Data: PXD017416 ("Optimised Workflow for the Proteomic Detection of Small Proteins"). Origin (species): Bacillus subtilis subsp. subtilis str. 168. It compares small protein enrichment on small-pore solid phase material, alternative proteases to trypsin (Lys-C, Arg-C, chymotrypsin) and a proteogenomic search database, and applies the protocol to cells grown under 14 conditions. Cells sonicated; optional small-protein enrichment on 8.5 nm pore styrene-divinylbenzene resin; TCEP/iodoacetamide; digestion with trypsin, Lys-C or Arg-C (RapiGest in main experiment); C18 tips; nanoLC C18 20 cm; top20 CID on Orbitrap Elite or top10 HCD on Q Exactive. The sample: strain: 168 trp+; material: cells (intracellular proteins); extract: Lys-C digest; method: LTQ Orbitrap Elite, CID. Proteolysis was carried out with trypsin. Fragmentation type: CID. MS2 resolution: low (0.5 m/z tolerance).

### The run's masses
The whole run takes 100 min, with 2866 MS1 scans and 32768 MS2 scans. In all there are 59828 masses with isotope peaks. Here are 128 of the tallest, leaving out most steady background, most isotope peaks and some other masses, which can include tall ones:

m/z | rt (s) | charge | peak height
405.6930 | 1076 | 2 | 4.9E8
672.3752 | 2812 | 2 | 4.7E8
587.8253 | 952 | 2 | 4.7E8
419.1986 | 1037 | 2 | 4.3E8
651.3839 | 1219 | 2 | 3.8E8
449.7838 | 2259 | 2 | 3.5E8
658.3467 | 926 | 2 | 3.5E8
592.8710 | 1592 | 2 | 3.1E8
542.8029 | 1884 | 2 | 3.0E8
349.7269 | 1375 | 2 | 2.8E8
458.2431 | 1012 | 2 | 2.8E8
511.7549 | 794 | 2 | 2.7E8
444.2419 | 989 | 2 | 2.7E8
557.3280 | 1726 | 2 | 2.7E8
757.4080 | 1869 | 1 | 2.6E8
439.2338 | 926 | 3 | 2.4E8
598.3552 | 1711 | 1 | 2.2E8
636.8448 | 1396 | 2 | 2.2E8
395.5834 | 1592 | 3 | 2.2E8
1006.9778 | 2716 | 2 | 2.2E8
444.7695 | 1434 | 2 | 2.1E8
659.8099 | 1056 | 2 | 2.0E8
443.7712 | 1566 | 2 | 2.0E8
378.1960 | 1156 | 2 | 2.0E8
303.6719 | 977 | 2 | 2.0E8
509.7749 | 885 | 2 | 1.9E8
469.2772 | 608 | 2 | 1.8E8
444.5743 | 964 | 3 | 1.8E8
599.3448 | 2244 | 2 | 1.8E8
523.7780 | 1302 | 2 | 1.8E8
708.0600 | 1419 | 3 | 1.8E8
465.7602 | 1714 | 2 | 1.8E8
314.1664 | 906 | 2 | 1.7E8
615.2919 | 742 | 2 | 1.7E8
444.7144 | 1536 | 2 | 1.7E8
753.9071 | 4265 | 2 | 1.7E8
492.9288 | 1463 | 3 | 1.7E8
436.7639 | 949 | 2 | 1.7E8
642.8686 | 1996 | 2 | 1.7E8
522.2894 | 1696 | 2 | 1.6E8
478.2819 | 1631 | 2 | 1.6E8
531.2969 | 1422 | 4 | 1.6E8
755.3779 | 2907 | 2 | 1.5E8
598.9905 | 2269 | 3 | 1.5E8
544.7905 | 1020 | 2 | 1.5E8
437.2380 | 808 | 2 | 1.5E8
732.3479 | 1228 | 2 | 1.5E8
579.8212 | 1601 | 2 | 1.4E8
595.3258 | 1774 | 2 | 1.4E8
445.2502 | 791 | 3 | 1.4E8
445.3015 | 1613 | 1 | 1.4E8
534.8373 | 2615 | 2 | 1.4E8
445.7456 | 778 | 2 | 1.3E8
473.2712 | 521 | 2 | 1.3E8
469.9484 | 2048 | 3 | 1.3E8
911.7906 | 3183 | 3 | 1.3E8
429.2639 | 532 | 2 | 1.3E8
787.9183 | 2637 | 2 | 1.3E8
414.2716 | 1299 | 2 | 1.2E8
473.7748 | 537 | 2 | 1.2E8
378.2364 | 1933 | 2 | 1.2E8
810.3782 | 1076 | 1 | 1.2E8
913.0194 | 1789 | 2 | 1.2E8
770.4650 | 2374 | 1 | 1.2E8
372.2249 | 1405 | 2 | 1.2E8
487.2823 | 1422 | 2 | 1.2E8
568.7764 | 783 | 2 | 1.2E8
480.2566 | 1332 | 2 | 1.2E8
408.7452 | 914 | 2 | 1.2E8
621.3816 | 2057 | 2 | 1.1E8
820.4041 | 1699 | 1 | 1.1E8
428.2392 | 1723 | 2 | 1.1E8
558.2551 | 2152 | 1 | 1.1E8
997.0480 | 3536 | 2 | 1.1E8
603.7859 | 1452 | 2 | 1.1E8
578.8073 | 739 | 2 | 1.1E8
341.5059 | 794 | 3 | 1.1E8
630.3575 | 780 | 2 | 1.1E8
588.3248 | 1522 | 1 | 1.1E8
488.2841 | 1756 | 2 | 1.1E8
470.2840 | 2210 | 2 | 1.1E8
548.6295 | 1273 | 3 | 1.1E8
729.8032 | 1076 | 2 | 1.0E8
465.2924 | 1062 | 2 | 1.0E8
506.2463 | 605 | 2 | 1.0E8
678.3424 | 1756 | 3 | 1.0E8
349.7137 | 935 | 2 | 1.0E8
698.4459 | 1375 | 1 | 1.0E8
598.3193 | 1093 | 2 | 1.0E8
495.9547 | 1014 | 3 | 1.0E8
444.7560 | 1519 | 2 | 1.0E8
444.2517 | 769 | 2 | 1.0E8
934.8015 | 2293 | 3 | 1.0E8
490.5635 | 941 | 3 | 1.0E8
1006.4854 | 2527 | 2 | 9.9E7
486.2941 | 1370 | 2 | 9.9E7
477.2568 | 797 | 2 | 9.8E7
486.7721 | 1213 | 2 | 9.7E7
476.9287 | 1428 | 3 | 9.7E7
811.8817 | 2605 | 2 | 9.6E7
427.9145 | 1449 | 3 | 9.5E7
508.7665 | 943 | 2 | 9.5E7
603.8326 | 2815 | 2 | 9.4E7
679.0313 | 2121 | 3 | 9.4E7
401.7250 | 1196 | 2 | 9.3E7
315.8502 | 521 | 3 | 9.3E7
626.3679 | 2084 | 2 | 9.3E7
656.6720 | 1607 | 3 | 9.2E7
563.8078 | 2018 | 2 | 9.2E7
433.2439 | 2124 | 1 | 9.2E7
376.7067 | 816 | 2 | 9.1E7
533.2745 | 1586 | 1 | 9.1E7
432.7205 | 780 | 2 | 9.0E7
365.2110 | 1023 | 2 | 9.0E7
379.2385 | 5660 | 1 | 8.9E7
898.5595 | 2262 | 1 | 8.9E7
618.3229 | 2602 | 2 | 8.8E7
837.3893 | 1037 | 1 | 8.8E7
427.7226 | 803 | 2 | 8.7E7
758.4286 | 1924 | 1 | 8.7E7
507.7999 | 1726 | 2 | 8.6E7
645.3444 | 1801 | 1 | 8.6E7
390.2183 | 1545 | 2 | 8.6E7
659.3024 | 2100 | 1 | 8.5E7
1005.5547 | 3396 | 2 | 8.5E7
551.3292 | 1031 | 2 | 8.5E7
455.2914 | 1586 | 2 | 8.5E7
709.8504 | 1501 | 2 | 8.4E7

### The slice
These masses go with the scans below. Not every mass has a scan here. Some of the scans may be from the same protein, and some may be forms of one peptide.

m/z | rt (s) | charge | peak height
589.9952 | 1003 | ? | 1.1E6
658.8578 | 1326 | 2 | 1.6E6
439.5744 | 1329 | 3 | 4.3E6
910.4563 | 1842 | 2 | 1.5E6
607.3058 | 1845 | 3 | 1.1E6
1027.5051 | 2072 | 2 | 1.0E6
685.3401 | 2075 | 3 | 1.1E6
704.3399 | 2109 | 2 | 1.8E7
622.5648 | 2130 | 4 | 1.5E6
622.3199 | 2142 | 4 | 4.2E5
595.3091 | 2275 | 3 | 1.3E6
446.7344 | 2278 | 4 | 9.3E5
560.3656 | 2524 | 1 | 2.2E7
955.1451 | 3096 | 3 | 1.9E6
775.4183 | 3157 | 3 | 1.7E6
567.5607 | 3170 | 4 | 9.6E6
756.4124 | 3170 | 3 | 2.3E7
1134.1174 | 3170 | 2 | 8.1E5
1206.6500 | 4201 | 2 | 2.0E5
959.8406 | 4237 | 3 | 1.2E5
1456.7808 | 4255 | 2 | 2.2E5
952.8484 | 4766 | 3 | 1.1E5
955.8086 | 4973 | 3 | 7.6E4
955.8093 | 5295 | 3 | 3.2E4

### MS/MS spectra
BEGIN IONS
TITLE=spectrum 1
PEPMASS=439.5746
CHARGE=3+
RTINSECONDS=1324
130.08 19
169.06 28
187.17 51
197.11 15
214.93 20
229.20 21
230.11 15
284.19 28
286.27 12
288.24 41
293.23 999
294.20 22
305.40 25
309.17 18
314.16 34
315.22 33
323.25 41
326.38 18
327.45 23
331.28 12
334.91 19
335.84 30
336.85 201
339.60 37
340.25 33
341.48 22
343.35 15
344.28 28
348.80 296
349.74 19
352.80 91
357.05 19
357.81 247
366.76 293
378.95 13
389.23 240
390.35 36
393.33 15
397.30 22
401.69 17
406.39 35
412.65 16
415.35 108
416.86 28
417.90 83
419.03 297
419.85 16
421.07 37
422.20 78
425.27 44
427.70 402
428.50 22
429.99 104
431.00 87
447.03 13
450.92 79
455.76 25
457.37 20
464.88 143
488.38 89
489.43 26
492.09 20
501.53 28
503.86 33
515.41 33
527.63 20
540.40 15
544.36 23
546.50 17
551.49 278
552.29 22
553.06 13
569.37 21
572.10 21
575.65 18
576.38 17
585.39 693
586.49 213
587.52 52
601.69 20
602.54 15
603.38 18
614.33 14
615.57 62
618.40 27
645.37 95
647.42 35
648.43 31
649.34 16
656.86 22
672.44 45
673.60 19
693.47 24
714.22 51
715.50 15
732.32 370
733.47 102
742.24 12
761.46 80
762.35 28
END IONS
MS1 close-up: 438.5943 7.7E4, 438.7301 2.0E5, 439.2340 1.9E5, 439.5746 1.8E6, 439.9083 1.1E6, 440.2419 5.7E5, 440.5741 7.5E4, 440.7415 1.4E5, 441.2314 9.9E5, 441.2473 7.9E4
Candidates:
* SGGRWTSPVTIR	near certain
Protein: Pyruvate dehydrogenase E1 component subunit beta (pdhB, P21882)
Peak assignments:
288.24,y2+
389.23,y3+
488.38,y4+
585.39,y5+
293.23,y5++
672.44,y6+
336.85,y6++
544.36,b5+
645.37,b6+
732.32,b7+
366.76,b7++
415.35,b8++
464.88,b9++
357.81,b7-H2O++
390.35,y3+ M+1
489.43,y4+ M+1
586.49,y5+ M+1
673.60,y6+ M+1
733.47,b7+ M+1

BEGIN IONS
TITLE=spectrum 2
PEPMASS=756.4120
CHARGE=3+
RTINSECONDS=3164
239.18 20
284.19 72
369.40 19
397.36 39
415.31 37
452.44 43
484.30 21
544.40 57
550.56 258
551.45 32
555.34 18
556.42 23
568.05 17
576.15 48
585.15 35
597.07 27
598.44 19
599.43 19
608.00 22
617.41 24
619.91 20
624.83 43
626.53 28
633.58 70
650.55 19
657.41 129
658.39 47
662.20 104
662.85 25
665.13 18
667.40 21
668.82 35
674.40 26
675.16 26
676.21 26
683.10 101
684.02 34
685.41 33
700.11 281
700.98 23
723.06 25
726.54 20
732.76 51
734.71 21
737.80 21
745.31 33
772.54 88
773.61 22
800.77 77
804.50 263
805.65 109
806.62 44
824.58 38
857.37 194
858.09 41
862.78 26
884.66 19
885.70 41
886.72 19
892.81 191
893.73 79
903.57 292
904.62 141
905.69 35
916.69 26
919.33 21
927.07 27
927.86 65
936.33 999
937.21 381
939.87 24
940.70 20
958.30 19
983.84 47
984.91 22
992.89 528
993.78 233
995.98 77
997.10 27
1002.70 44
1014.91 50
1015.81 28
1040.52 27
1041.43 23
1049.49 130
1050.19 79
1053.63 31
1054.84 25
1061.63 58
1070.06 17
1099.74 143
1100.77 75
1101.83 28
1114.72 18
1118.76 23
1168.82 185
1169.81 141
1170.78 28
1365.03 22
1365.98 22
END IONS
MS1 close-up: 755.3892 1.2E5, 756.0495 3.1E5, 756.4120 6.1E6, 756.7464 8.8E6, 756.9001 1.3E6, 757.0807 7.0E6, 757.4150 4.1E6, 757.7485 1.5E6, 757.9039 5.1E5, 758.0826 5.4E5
Candidates:
* GLLISAIRDNDPVVFLEHMK	near certain
Protein: Pyruvate dehydrogenase E1 component subunit beta (pdhB, P21882)
Peak assignments:
415.31,y3+
544.40,y4+
657.41,y5+
804.50,y6+
903.57,y7+
1002.70,y8+
1099.74,y9+
550.56,y9++
608.00,y10++
857.37,y14++
892.81,y15++
936.33,y16++
992.89,y17++
662.20,y17+++
1049.49,y18++
700.11,y18+++
284.19,b3+
397.36,b4+
484.30,b5+
824.58,b8+
1053.63,b10+
1168.82,b11+
633.58,b12++
683.10,b13++
658.39,y5+ M+1
805.65,y6+ M+1
904.62,y7+ M+1
1100.77,y9+ M+1
1169.81,b11+ M+1

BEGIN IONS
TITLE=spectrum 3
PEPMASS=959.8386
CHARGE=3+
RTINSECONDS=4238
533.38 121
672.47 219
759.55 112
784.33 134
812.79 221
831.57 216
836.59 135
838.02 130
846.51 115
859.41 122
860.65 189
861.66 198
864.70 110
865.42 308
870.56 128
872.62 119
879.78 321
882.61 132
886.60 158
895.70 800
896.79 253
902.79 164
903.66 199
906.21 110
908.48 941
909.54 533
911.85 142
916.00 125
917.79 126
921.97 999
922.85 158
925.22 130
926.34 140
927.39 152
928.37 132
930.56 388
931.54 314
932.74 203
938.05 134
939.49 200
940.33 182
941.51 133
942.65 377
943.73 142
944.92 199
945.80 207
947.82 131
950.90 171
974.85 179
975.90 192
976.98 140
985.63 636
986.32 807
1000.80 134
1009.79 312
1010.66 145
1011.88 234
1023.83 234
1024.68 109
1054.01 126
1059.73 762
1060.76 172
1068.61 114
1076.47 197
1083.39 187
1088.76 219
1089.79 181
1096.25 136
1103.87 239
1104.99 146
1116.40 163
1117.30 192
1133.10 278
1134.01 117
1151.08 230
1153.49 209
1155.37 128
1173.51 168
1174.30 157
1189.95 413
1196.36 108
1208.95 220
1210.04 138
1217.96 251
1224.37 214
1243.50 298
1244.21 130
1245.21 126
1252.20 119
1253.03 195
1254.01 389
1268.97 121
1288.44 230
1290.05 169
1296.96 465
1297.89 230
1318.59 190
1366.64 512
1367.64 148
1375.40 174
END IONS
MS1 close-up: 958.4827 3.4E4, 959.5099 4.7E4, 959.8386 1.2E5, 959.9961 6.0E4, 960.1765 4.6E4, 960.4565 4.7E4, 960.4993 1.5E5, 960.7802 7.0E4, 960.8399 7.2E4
Candidates:
* DGISAEVVDLRTVSPLDIDTIIASVEK with a sodium ion in place of a proton (+21.982 Da) (unlocalised)	very likely
Protein: Pyruvate dehydrogenase E1 component subunit beta (pdhB, P21882)
Peak assignments:
533.38,y5+
759.55,y7+
860.65,y8+
1088.76,y10+
1054.01,y19++
1103.87,y20++
1217.96,y22++
1296.96,y24++
895.70,b17++
1009.79,b19++
1252.20,b24++
1366.64,b26++
1089.79,y10+ M+1

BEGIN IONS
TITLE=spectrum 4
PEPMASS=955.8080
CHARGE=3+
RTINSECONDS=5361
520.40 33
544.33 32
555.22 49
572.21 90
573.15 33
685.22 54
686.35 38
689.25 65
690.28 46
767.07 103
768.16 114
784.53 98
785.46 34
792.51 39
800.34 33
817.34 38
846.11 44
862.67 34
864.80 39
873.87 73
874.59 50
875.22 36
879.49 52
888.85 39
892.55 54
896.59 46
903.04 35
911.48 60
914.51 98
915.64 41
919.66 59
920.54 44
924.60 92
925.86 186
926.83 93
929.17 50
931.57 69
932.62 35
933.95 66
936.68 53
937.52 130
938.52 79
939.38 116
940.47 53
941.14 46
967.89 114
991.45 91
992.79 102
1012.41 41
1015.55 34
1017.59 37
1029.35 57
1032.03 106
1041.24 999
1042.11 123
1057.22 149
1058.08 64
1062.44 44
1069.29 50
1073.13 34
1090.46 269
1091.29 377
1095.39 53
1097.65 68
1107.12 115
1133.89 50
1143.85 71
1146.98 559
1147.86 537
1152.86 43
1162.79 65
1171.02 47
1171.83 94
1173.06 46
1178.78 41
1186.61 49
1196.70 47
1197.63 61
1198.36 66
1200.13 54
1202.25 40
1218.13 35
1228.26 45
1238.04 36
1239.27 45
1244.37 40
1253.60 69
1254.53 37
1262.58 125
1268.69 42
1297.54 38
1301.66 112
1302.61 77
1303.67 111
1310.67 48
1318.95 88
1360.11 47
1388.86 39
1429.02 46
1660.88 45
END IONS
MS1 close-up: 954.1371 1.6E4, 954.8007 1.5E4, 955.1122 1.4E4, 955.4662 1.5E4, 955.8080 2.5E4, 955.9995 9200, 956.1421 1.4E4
Candidates:
* NDENVLVFGEDVGVN(+0.98)GGVFRATEGLQK at M+1	very likely
Protein: Pyruvate dehydrogenase E1 component subunit beta (pdhB, P21882)
Peak assignments:
1262.58,y12+
874.59,y17++
939.38,y18++
967.89,y19++
1041.24,y20++
1090.46,y21++
1146.98,y22++
1196.70,y23++
572.21,b5+
685.22,b6+
784.53,b7+
931.57,b8+
1239.27,b24++
1032.03,y20-H2O++
555.22,b5-NH3+
914.51,b8-NH3+
1303.67,a12+
573.15,b5+ M+1
785.46,b7+ M+1
915.64,b8-NH3+ M+1
932.62,b8+ M+1

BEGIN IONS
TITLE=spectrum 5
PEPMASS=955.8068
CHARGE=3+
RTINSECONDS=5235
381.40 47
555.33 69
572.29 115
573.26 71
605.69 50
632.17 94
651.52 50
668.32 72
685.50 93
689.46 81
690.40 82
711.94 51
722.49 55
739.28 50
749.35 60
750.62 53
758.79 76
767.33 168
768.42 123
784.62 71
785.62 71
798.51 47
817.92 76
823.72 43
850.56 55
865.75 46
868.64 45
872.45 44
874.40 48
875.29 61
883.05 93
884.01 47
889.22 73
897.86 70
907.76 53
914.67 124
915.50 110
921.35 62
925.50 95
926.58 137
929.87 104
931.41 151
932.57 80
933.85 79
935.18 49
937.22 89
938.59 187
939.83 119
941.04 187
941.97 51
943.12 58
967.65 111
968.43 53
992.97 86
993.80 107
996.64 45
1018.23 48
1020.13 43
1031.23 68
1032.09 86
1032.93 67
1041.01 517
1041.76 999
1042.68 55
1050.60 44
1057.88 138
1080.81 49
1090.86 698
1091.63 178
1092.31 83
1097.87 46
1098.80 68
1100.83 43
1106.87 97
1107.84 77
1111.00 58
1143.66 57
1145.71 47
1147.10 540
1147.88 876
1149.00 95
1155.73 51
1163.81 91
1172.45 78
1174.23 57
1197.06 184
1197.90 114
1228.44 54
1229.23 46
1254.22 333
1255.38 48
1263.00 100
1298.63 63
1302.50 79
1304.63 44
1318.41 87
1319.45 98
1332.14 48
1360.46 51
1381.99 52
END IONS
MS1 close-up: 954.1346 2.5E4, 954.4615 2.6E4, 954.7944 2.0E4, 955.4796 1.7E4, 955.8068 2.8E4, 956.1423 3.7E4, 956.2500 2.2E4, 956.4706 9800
Candidates:
* NDENVLVFGEDVGVN(+0.98)GGVFRATEGLQK at M+1	toss-up
* NDEN(+0.98)VLVFGEDVGVN(+0.98)GGVFRATEGLQK	long shot
A deamidated peptide is hard to tell from a heavier isotope of the unmodified one.
Protein: Pyruvate dehydrogenase E1 component subunit beta (pdhB, P21882), if the peptide is right
Peak assignments, taking the likeliest candidate:
632.17,y12++
689.46,y13++
967.65,y19++
1041.01,y20++
1090.86,y21++
1147.10,y22++
1197.06,y23++
1318.41,y25++
572.29,b5+
685.50,b6+
931.41,b8+
1032.09,y20-H2O++
767.33,y15++ or b7-NH3+
932.57,b8+ M+1

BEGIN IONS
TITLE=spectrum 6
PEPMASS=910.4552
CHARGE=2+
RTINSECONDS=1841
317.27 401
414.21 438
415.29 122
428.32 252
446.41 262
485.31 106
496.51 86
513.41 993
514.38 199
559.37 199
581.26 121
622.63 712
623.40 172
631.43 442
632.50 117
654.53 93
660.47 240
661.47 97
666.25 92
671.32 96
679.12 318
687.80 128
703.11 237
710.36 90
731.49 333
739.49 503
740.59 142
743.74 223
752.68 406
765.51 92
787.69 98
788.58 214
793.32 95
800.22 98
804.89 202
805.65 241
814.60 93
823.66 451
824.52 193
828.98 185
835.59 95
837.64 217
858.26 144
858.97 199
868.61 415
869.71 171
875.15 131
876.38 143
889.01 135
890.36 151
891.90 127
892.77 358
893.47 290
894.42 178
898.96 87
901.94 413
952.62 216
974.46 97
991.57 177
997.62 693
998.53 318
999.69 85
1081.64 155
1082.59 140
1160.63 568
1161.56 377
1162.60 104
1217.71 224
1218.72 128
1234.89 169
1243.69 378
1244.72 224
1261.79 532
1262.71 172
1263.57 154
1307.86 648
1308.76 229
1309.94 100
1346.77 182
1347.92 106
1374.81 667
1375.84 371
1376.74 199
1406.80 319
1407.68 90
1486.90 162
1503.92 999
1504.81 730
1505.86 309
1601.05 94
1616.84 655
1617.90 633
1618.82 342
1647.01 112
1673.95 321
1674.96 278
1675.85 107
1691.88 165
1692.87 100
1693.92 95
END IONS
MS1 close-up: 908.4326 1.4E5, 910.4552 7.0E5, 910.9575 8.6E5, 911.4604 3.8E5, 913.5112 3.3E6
Candidates:
* RQEVPEEEYTIELGK	near certain
Protein: Pyruvate dehydrogenase E1 component subunit beta (pdhB, P21882)
Peak assignments:
317.27,y3+
446.41,y4+
559.37,y5+
660.47,y6+
823.66,y7+
952.62,y8+
1081.64,y9+
1307.86,y11+
654.53,y11++
1406.80,y12+
414.21,b3+
513.41,b4+
739.49,b6+
868.61,b7+
997.62,b8+
1160.63,b9+
1261.79,b10+
631.43,b10++
1374.81,b11+
1503.92,b12+
752.68,b12++
1616.84,b13+
1673.95,b14+
428.32,y4-H2O+
496.51,b4-NH3+
1243.69,b10-H2O+
1486.90,b12-NH3+
485.31,a4+
901.94,p-H2O++
415.29,b3+ M+1
514.38,b4+ M+1
661.47,y6+ M+1
740.59,b6+ M+1
824.52,y7+ M+1
869.71,b7+ M+1
998.53,b8+ M+1
1161.56,b9+ M+1
1262.71,b10+ M+1
1308.76,y11+ M+1
1375.84,b11+ M+1
1407.68,y12+ M+1
1504.81,b12+ M+1
1617.90,b13+ M+1
1674.96,b14+ M+1

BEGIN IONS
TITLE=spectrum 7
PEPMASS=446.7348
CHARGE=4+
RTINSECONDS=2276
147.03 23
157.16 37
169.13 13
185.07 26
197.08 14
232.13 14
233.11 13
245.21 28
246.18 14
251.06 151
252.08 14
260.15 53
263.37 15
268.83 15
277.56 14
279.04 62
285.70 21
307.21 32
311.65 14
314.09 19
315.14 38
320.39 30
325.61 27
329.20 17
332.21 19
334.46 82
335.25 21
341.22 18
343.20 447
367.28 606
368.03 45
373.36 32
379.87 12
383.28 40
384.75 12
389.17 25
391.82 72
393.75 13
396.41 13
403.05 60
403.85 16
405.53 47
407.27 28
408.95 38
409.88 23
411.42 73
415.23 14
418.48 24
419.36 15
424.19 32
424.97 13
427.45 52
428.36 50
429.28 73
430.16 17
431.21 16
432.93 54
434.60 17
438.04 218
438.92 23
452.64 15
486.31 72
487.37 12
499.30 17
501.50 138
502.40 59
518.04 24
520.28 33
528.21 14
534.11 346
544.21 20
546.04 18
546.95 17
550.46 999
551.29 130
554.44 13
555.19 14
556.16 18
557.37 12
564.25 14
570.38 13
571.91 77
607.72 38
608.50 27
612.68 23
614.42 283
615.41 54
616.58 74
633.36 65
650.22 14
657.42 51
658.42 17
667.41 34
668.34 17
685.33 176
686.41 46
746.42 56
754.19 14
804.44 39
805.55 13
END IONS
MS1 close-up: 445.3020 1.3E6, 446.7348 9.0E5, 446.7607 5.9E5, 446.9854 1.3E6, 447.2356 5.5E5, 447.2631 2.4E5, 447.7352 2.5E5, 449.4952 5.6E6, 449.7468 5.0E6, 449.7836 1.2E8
Compared with scan 2, the neutral mass is about 483.30 Da lighter. Shared peaks include scan 2's y4+, y6+ and y9++.
Candidates:
* AIRDNDPVVFLEHMK	near certain
Protein: Pyruvate dehydrogenase E1 component subunit beta (pdhB, P21882)
Peak assignments:
147.03,y1+
544.21,y4+
804.44,y6+
501.50,y8++
550.46,y9++
367.28,y9+++
534.11,y13+++
185.07,b2+
343.20,b6++
157.16,a2+
685.33,b6+ or b12++
805.55,y6+ M+1

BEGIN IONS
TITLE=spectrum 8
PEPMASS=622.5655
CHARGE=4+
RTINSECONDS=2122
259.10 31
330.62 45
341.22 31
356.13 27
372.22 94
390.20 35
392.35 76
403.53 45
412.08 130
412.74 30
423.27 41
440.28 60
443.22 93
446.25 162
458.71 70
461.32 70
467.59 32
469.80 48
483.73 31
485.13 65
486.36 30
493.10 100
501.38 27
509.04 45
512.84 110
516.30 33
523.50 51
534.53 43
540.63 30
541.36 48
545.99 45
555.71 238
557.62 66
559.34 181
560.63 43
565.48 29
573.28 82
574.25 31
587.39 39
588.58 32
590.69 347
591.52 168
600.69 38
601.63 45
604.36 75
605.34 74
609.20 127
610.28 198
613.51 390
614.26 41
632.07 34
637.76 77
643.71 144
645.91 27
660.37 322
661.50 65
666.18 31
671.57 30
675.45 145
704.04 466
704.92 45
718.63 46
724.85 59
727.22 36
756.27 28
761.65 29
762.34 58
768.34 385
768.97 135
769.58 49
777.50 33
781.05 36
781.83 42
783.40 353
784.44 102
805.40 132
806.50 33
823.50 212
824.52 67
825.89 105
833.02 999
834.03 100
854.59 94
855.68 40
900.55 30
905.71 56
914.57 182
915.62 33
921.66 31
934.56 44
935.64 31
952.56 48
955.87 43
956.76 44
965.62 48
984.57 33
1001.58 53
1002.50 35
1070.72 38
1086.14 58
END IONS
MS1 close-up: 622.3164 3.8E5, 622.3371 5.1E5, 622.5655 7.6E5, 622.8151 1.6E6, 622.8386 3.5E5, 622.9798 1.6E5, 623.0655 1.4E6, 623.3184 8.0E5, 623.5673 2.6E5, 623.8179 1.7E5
Against scan 6, this peptide measures about 667.34 Da heavier. Shared peaks include that scan's y4+, y5+, y6+ and y7+.
Candidates:
* LYRSFR(+0.98)QEVPEEEYTIELGK	very likely
* LYR(+0.98)SFRQEVPEEEYTIELGK	long shot
The peaks do not settle the modification site.
Protein: Pyruvate dehydrogenase E1 component subunit beta (pdhB, P21882)
Peak assignments, taking the likeliest candidate:
446.25,y4+
559.34,y5+
660.37,y6+
823.50,y7+
590.69,b9++
512.84,b12+++
555.71,b13+++
914.57,b14++
610.28,b14+++
643.71,b15+++
805.40,y7-H2O+
704.04,y12++ or b11++
768.34,y13++ or b12++
661.50,y6+ M+1
806.50,y7-H2O+ M+1

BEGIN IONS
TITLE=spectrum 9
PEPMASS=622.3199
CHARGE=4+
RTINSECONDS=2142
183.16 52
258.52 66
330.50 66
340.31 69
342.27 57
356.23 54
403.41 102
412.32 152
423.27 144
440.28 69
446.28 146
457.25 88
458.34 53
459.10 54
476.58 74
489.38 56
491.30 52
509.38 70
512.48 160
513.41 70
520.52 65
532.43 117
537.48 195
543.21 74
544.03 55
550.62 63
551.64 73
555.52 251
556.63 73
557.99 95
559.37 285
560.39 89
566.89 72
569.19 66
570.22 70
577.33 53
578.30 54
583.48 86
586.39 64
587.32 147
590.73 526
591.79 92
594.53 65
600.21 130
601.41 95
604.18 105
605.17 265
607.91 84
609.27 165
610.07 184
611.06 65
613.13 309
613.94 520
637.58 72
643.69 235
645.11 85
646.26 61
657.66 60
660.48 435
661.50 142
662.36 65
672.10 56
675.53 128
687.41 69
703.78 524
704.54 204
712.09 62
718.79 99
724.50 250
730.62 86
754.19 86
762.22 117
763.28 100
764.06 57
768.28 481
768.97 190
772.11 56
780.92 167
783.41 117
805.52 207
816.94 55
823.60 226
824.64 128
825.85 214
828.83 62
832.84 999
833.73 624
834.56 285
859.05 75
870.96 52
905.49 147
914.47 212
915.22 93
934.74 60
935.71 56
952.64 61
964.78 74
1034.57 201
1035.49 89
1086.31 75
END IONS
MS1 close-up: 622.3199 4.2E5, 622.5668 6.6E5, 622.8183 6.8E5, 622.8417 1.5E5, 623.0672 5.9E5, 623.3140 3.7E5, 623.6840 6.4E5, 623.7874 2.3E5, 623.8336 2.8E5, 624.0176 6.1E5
Relative to scan 8, the neutral mass is about 0.98 Da lighter. Shared peaks include that scan's b9++, y4+, y5+ and y6+.
Candidates:
* LYRSFRQEVPEEEYTIELGK	near certain
Protein: Pyruvate dehydrogenase E1 component subunit beta (pdhB, P21882)
Peak assignments:
446.28,y4+
559.37,y5+
660.48,y6+
952.64,y8+
520.52,b4+
590.73,b9++
964.78,b15++
412.32,b6++ or y7++
703.78,b11++ or y12++
768.28,b12++ or y13++
805.52,b6-H2O+ or y7-H2O+
823.60,y7+ or b6+
832.84,y14++ or b13++
560.39,y5+ M+1
661.50,y6+ M+1

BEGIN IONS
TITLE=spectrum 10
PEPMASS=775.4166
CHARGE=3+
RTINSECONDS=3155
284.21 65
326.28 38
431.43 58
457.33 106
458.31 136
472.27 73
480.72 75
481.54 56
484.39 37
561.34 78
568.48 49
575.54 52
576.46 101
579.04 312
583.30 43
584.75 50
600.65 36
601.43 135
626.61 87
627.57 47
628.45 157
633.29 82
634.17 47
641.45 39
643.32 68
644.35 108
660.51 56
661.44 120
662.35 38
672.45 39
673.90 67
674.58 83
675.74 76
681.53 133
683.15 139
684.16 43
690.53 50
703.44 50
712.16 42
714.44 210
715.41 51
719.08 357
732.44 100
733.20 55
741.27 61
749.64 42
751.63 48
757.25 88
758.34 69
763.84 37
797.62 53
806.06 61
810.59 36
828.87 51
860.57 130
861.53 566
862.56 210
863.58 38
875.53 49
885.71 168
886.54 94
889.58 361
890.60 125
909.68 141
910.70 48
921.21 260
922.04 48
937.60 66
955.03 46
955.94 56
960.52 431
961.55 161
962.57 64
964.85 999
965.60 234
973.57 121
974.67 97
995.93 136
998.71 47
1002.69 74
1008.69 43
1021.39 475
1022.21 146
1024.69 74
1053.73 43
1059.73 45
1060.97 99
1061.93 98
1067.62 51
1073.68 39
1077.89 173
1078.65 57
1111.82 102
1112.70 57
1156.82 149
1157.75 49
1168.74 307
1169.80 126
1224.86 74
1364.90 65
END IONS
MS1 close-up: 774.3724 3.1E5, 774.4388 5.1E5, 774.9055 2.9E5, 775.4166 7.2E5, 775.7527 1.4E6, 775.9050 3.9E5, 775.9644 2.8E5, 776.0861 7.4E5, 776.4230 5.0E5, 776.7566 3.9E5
Against scan 2, this peptide measures about 57.01 Da heavier. Recurring here: that scan's b3+, b5+, b10+, b11+, b12++ and b13++. Shifted by that mass: scan 2's y3+ to 472.27, y4+ to 601.43, y5+ to 714.44, y6+ to 861.53, y7+ to 960.52.
Candidates:
* GLLISAIRDNDPVVFLEHM(+57.02)K	toss-up
* GLLISAIRDNDPVVFLEHMK(+57.02)	long shot
* GLLISAIRDNDPVVFLEH(+57.02)MK	long shot
The peaks do not settle the modification site.
Protein: Pyruvate dehydrogenase E1 component subunit beta (pdhB, P21882), if the peptide is right
Peak assignments, taking the likeliest candidate:
472.27,y3+
601.43,y4+
714.44,y5+
861.53,y6+
960.52,y7+
1059.73,y8+
1156.82,y9+
579.04,y9++
885.71,y14++
921.21,y15++
964.85,y16++
1021.39,y17++
1077.89,y18++
719.08,y18+++
284.21,b3+
484.39,b5+
1053.73,b10+
1168.74,b11+
633.29,b12++
1364.90,b13+
683.15,b13++
732.44,b14++
806.06,b15++
995.93,b18++
715.41,y5+ M+1
961.55,y7+ M+1
1157.75,y9+ M+1
1169.80,b11+ M+1

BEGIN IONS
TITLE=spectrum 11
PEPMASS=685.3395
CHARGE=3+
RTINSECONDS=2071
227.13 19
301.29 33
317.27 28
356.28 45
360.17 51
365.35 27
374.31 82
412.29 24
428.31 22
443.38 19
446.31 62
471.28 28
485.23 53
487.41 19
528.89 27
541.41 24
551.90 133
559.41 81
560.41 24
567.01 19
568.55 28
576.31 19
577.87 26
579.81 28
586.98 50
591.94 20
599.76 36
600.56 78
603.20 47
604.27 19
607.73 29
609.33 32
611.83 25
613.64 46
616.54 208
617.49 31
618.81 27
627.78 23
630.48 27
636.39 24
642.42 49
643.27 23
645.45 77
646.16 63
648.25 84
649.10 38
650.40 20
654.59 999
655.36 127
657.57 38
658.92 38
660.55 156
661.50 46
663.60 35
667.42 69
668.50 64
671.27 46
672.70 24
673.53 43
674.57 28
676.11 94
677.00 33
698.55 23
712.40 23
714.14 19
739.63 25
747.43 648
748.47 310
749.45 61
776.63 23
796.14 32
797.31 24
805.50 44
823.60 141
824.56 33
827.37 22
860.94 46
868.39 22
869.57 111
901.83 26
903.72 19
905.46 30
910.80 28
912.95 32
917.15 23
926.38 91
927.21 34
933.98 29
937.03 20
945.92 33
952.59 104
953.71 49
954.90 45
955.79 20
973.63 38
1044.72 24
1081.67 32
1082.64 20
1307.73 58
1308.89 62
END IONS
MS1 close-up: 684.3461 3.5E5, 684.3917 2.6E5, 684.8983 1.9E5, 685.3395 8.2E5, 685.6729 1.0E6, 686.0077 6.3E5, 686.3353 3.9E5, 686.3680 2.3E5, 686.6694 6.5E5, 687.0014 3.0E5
Relative to scan 6, the neutral mass is about 234.10 Da heavier. Recurring here: that scan's y4+, y5+, y6+, y7+, y8+, y9+, y11+ and y11++. Moved by the same mass, divided by the ion's charge: scan 6's b3+ to 648.25 (b5+ here), b4+ to 747.43 (b6+ here), b6+ to 973.63 (b8+ here), b12++ to 869.57 (b14++ here).
Candidates:
* SFRQEVPEEEYTIELGK	near certain
Protein: Pyruvate dehydrogenase E1 component subunit beta (pdhB, P21882)
Peak assignments:
317.27,y3+
446.31,y4+
559.41,y5+
660.55,y6+
823.60,y7+
952.59,y8+
1081.67,y9+
1307.73,y11+
654.59,y11++
648.25,b5+
747.43,b6+
973.63,b8+
551.90,b9++
616.54,b10++
869.57,b14++
926.38,b15++
428.31,y4-H2O+
642.42,y6-H2O+
374.31,b6++ or b3-NH3+
560.41,y5+ M+1
643.27,y6-H2O+ M+1
649.10,b5+ M+1
661.50,y6+ M+1
824.56,y7+ M+1
953.71,y8+ M+1
1082.64,y9+ M+1

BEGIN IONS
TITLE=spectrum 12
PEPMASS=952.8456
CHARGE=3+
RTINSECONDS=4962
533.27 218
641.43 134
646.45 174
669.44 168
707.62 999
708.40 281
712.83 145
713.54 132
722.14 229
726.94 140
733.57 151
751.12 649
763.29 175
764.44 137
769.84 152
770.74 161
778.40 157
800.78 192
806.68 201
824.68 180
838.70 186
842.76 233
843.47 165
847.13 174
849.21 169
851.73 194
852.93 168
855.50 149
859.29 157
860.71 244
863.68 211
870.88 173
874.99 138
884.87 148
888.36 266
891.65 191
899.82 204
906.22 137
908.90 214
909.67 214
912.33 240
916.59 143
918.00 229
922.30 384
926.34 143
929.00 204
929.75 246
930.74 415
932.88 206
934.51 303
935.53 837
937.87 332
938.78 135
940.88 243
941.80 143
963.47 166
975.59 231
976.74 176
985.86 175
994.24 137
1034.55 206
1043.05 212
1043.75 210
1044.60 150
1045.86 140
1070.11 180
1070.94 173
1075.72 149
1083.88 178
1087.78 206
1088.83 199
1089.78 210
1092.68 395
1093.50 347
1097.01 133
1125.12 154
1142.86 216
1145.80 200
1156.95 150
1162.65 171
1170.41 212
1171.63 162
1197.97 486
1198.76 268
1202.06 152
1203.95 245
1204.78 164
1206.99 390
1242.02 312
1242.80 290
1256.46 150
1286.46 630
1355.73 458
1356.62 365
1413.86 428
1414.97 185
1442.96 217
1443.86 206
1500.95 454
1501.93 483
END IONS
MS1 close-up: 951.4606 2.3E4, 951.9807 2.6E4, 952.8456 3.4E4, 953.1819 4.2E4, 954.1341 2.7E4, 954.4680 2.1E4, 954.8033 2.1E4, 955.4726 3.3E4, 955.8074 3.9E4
Candidates:
* DGISAEVVDLRTVSPLDIDTIIASVEK at M+1	long shot
* DGISAEVVDLR(+0.98)TVSPLDIDTIIASVEK	long shot
A deamidated peptide is hard to tell from a heavier isotope of the unmodified one.
Protein: Pyruvate dehydrogenase E1 component subunit beta (pdhB, P21882), if the peptide is right
Peak assignments, taking the likeliest candidate:
533.27,y5+
646.45,y6+
860.71,y8+
975.59,y9+
1203.95,y11+
1413.86,y13+
707.62,y13++
1500.95,y14+
751.12,y14++
800.78,y15++
985.86,y18++
1092.68,y20++
1206.99,y22++
1442.96,b14+
722.14,b14++
770.74,b15++
884.87,b17++
1197.97,b23++
976.74,y9+ M+1
1204.78,y11+ M+1
1414.97,y13+ M+1
1443.86,b14+ M+1
1501.93,y14+ M+1

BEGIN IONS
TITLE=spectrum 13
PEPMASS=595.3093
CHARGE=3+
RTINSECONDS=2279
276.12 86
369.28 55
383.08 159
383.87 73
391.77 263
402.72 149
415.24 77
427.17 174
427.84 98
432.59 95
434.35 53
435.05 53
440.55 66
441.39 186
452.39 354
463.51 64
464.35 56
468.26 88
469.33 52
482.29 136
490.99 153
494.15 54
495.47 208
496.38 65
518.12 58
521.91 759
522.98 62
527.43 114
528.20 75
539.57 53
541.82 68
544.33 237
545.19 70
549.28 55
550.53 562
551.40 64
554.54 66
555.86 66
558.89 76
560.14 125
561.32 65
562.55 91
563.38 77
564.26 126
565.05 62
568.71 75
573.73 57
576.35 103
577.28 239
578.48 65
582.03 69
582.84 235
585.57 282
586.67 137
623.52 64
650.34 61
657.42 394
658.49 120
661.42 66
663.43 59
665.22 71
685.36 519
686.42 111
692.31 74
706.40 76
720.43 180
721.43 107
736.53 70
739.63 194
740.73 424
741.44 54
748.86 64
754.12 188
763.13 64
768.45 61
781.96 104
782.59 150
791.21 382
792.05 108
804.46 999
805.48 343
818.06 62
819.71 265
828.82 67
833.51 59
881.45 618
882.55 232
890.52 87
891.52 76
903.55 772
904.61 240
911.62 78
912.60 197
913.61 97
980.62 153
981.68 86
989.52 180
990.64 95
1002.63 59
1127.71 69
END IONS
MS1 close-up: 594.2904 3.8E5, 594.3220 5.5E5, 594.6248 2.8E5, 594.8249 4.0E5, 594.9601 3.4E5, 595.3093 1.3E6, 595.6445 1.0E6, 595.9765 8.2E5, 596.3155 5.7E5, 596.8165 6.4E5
The same neutral mass as scan 7, in a different charge state and at about the same time. Recurring here: scan 7's y4+, y6+ and y9++.
Candidates:
* AIRDNDPVVFLEHMK	near certain
Protein: Pyruvate dehydrogenase E1 component subunit beta (pdhB, P21882)
Peak assignments:
415.24,y3+
544.33,y4+
657.42,y5+
804.46,y6+
402.72,y6++
903.55,y7+
452.39,y7++
1002.63,y8+
550.53,y9++
685.36,b6+
391.77,b7++
881.45,b8+
441.39,b8++
980.62,b9+
490.99,b9++
1127.71,b10+
564.26,b10++
754.12,b13++
819.71,b14++
545.19,y4+ M+1
658.49,y5+ M+1
686.42,b6+ M+1
805.48,y6+ M+1
882.55,b8+ M+1
904.61,y7+ M+1
981.68,b9+ M+1

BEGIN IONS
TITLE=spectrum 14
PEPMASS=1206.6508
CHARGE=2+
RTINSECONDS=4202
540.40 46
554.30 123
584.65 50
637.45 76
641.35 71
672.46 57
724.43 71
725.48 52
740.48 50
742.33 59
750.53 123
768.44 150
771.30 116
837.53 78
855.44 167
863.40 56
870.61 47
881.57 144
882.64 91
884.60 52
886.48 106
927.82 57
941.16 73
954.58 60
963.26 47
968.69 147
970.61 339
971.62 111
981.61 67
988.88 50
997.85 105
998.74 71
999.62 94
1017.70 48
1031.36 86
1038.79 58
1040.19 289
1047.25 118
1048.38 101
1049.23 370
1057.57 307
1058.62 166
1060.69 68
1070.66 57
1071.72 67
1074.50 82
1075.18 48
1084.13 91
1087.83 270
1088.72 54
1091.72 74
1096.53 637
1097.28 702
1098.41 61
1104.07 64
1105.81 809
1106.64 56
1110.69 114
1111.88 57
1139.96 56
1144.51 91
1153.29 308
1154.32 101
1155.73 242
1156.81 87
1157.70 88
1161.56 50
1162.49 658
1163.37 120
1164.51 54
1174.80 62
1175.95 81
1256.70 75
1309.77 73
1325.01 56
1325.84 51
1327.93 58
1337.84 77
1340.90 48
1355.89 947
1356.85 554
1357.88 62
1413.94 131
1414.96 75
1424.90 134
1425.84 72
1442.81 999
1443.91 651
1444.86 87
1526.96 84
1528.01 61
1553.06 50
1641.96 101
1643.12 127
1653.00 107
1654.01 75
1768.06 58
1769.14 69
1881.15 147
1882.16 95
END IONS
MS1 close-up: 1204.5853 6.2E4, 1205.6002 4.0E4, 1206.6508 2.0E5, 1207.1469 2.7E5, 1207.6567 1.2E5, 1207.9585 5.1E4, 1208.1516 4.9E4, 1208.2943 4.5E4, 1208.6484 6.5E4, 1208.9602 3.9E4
Candidates:
* DGISAEVVDLRTVSPLDIDTIIA	near certain
Protein: Pyruvate dehydrogenase E1 component subunit beta (pdhB, P21882)
Peak assignments:
970.61,y9+
1057.57,y10+
1413.94,y13+
1526.96,y14+
1641.96,y15+
672.46,b7+
886.48,b9+
999.62,b10+
1155.73,b11+
1256.70,b12+
1355.89,b13+
1442.81,b14+
1653.00,b16+
1768.06,b17+
1881.15,b18+
1049.23,b20++
1105.81,b21++
1162.49,b22++
981.61,b10-H2O+
1337.84,b13-H2O+
1424.90,b14-H2O+
1327.93,a13+
1058.62,y10+ M+1
1356.85,b13+ M+1
1443.91,b14+ M+1
1528.01,y14+ M+1
1643.12,y15+ M+1
1654.01,b16+ M+1
1769.14,b17+ M+1
1882.16,b18+ M+1

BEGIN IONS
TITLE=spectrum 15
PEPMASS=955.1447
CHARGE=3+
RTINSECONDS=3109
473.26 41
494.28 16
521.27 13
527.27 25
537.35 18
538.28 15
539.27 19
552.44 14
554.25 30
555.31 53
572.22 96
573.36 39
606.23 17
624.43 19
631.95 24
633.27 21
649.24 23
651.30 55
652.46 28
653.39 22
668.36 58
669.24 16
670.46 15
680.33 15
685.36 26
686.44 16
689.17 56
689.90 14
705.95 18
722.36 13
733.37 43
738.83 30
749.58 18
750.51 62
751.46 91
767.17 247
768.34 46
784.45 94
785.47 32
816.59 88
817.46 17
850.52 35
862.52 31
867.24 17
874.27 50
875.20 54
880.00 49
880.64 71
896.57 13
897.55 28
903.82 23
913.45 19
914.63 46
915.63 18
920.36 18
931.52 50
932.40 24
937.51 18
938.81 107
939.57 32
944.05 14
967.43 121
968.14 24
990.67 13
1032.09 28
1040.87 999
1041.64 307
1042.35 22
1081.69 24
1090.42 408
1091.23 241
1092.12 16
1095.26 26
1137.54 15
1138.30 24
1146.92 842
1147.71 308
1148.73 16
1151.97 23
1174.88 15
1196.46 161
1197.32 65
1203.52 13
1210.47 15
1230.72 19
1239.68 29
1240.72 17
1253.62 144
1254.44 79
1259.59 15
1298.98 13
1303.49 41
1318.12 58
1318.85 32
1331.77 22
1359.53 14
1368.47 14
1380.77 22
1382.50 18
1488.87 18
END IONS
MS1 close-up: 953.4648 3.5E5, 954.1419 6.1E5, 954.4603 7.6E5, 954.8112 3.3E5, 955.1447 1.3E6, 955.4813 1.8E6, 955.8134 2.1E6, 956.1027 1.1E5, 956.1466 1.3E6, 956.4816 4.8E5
Candidates:
* NDENVLVFGEDVGVNGGVFRATEGLQK	near certain
Protein: Pyruvate dehydrogenase E1 component subunit beta (pdhB, P21882)
Peak assignments:
689.17,y13++
767.17,y15++
816.59,y16++
938.81,y18++
967.43,y19++
1040.87,y20++
1090.42,y21++
1146.92,y22++
1196.46,y23++
1253.62,y24++
473.26,b4+
572.22,b5+
685.36,b6+
784.45,b7+
931.52,b8+
1331.77,b12+
1095.26,b21++
554.25,b5-H2O+
668.36,b6-NH3+
573.36,b5+ M+1
669.24,b6-NH3+ M+1
785.47,b7+ M+1
932.40,b8+ M+1

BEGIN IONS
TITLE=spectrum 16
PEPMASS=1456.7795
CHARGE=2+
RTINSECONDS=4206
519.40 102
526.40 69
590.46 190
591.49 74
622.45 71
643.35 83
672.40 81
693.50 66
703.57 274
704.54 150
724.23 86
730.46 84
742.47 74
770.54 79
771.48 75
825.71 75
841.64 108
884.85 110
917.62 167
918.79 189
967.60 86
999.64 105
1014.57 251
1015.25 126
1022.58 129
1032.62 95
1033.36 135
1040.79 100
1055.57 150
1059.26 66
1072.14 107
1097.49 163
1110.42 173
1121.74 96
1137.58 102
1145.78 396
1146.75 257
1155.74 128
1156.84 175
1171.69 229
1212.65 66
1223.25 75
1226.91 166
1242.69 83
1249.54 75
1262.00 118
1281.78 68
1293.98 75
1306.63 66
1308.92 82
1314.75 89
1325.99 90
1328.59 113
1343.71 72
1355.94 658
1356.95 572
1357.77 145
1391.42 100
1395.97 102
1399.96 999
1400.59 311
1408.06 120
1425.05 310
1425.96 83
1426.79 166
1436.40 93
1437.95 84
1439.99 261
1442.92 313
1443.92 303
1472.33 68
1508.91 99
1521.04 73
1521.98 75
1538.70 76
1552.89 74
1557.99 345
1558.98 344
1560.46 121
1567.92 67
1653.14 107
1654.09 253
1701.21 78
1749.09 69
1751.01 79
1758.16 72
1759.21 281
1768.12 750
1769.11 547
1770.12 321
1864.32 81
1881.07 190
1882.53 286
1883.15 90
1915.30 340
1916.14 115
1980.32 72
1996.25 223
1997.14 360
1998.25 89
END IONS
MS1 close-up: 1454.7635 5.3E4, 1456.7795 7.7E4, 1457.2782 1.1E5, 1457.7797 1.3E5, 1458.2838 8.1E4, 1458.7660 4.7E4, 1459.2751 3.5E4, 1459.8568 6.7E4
Against scan 14, this peptide measures about 500.26 Da heavier. The peaks in common include that scan's b7+, b10+, b11+, b13+, b14+, b16+, b17+ and b18+. Shifted by that mass: that scan's y10+ to 1557.99 (y14+ here).
Candidates:
* DGISAEVVDLRTVSPLDIDTIIASVE(+57.02)K	likely
Protein: Pyruvate dehydrogenase E1 component subunit beta (pdhB, P21882), if the peptide is right
Peak assignments:
519.40,y4+
590.46,y5+
703.57,y6+
917.62,y8+
1032.62,y9+
1145.78,y10+
1557.99,y14+
1758.16,y16+
672.40,b7+
999.64,b10+
1155.74,b11+
1355.94,b13+
1442.92,b14+
1653.14,b16+
1768.12,b17+
884.85,b17++
1881.07,b18+
1996.25,b19+
1262.00,y23-H2O++
1521.98,b15-H2O+
1751.01,b17-NH3+
591.49,y5+ M+1
704.54,y6+ M+1
1146.75,y10+ M+1
1356.95,b13+ M+1
1443.92,b14+ M+1
1558.98,y14+ M+1
1769.11,b17+ M+1

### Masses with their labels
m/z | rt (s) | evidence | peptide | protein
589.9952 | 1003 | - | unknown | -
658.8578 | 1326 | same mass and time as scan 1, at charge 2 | SGGRWTSPVTIR | pdhB
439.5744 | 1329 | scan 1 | SGGRWTSPVTIR | pdhB
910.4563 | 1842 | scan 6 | RQEVPEEEYTIELGK | pdhB
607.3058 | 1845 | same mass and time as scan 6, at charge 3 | RQEVPEEEYTIELGK | pdhB
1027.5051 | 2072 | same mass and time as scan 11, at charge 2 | SFRQEVPEEEYTIELGK | pdhB
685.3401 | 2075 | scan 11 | SFRQEVPEEEYTIELGK | pdhB
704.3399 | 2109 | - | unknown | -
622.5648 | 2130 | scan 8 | LYRSFR(+0.98)QEVPEEEYTIELGK (site uncertain) | pdhB
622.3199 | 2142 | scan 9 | LYRSFRQEVPEEEYTIELGK | pdhB
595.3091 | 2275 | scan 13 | AIRDNDPVVFLEHMK | pdhB
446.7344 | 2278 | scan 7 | AIRDNDPVVFLEHMK | pdhB
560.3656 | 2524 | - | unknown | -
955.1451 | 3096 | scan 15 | NDENVLVFGEDVGVNGGVFRATEGLQK | pdhB
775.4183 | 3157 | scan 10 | GLLISAIRDNDPVVFLEHM(+57.02)K (uncertain) | pdhB, if the peptide is right
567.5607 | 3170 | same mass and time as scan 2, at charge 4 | GLLISAIRDNDPVVFLEHMK | pdhB
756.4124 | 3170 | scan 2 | GLLISAIRDNDPVVFLEHMK | pdhB
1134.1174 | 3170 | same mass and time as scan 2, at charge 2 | GLLISAIRDNDPVVFLEHMK | pdhB
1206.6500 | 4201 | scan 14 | DGISAEVVDLRTVSPLDIDTIIA | pdhB
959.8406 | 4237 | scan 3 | DGISAEVVDLRTVSPLDIDTIIASVEK with a sodium ion in place of a proton (+21.982 Da); the site is not settled | pdhB
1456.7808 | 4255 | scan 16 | DGISAEVVDLRTVSPLDIDTIIASVE(+57.02)K (uncertain) | pdhB, if the peptide is right
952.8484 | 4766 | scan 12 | DGISAEVVDLRTVSPLDIDTIIASVEK at M+1 (only a guess) | pdhB, if the peptide is right
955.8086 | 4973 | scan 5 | NDENVLVFGEDVGVN(+0.98)GGVFRATEGLQK at M+1 (uncertain) | pdhB, if the peptide is right
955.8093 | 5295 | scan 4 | NDENVLVFGEDVGVN(+0.98)GGVFRATEGLQK at M+1 | pdhB

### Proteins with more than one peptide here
- Scans 1, 2, 3, 4, 6, 7, 8, 9, 11, 13, 14 and 15: 9 peptides of Pyruvate dehydrogenase E1 component subunit beta (pdhB, P21882). These scans cover residues 20-46, 105-116, 156-195 and 227-253 of its 325 residues. Scans 5, 10, 12 and 16 may belong here too.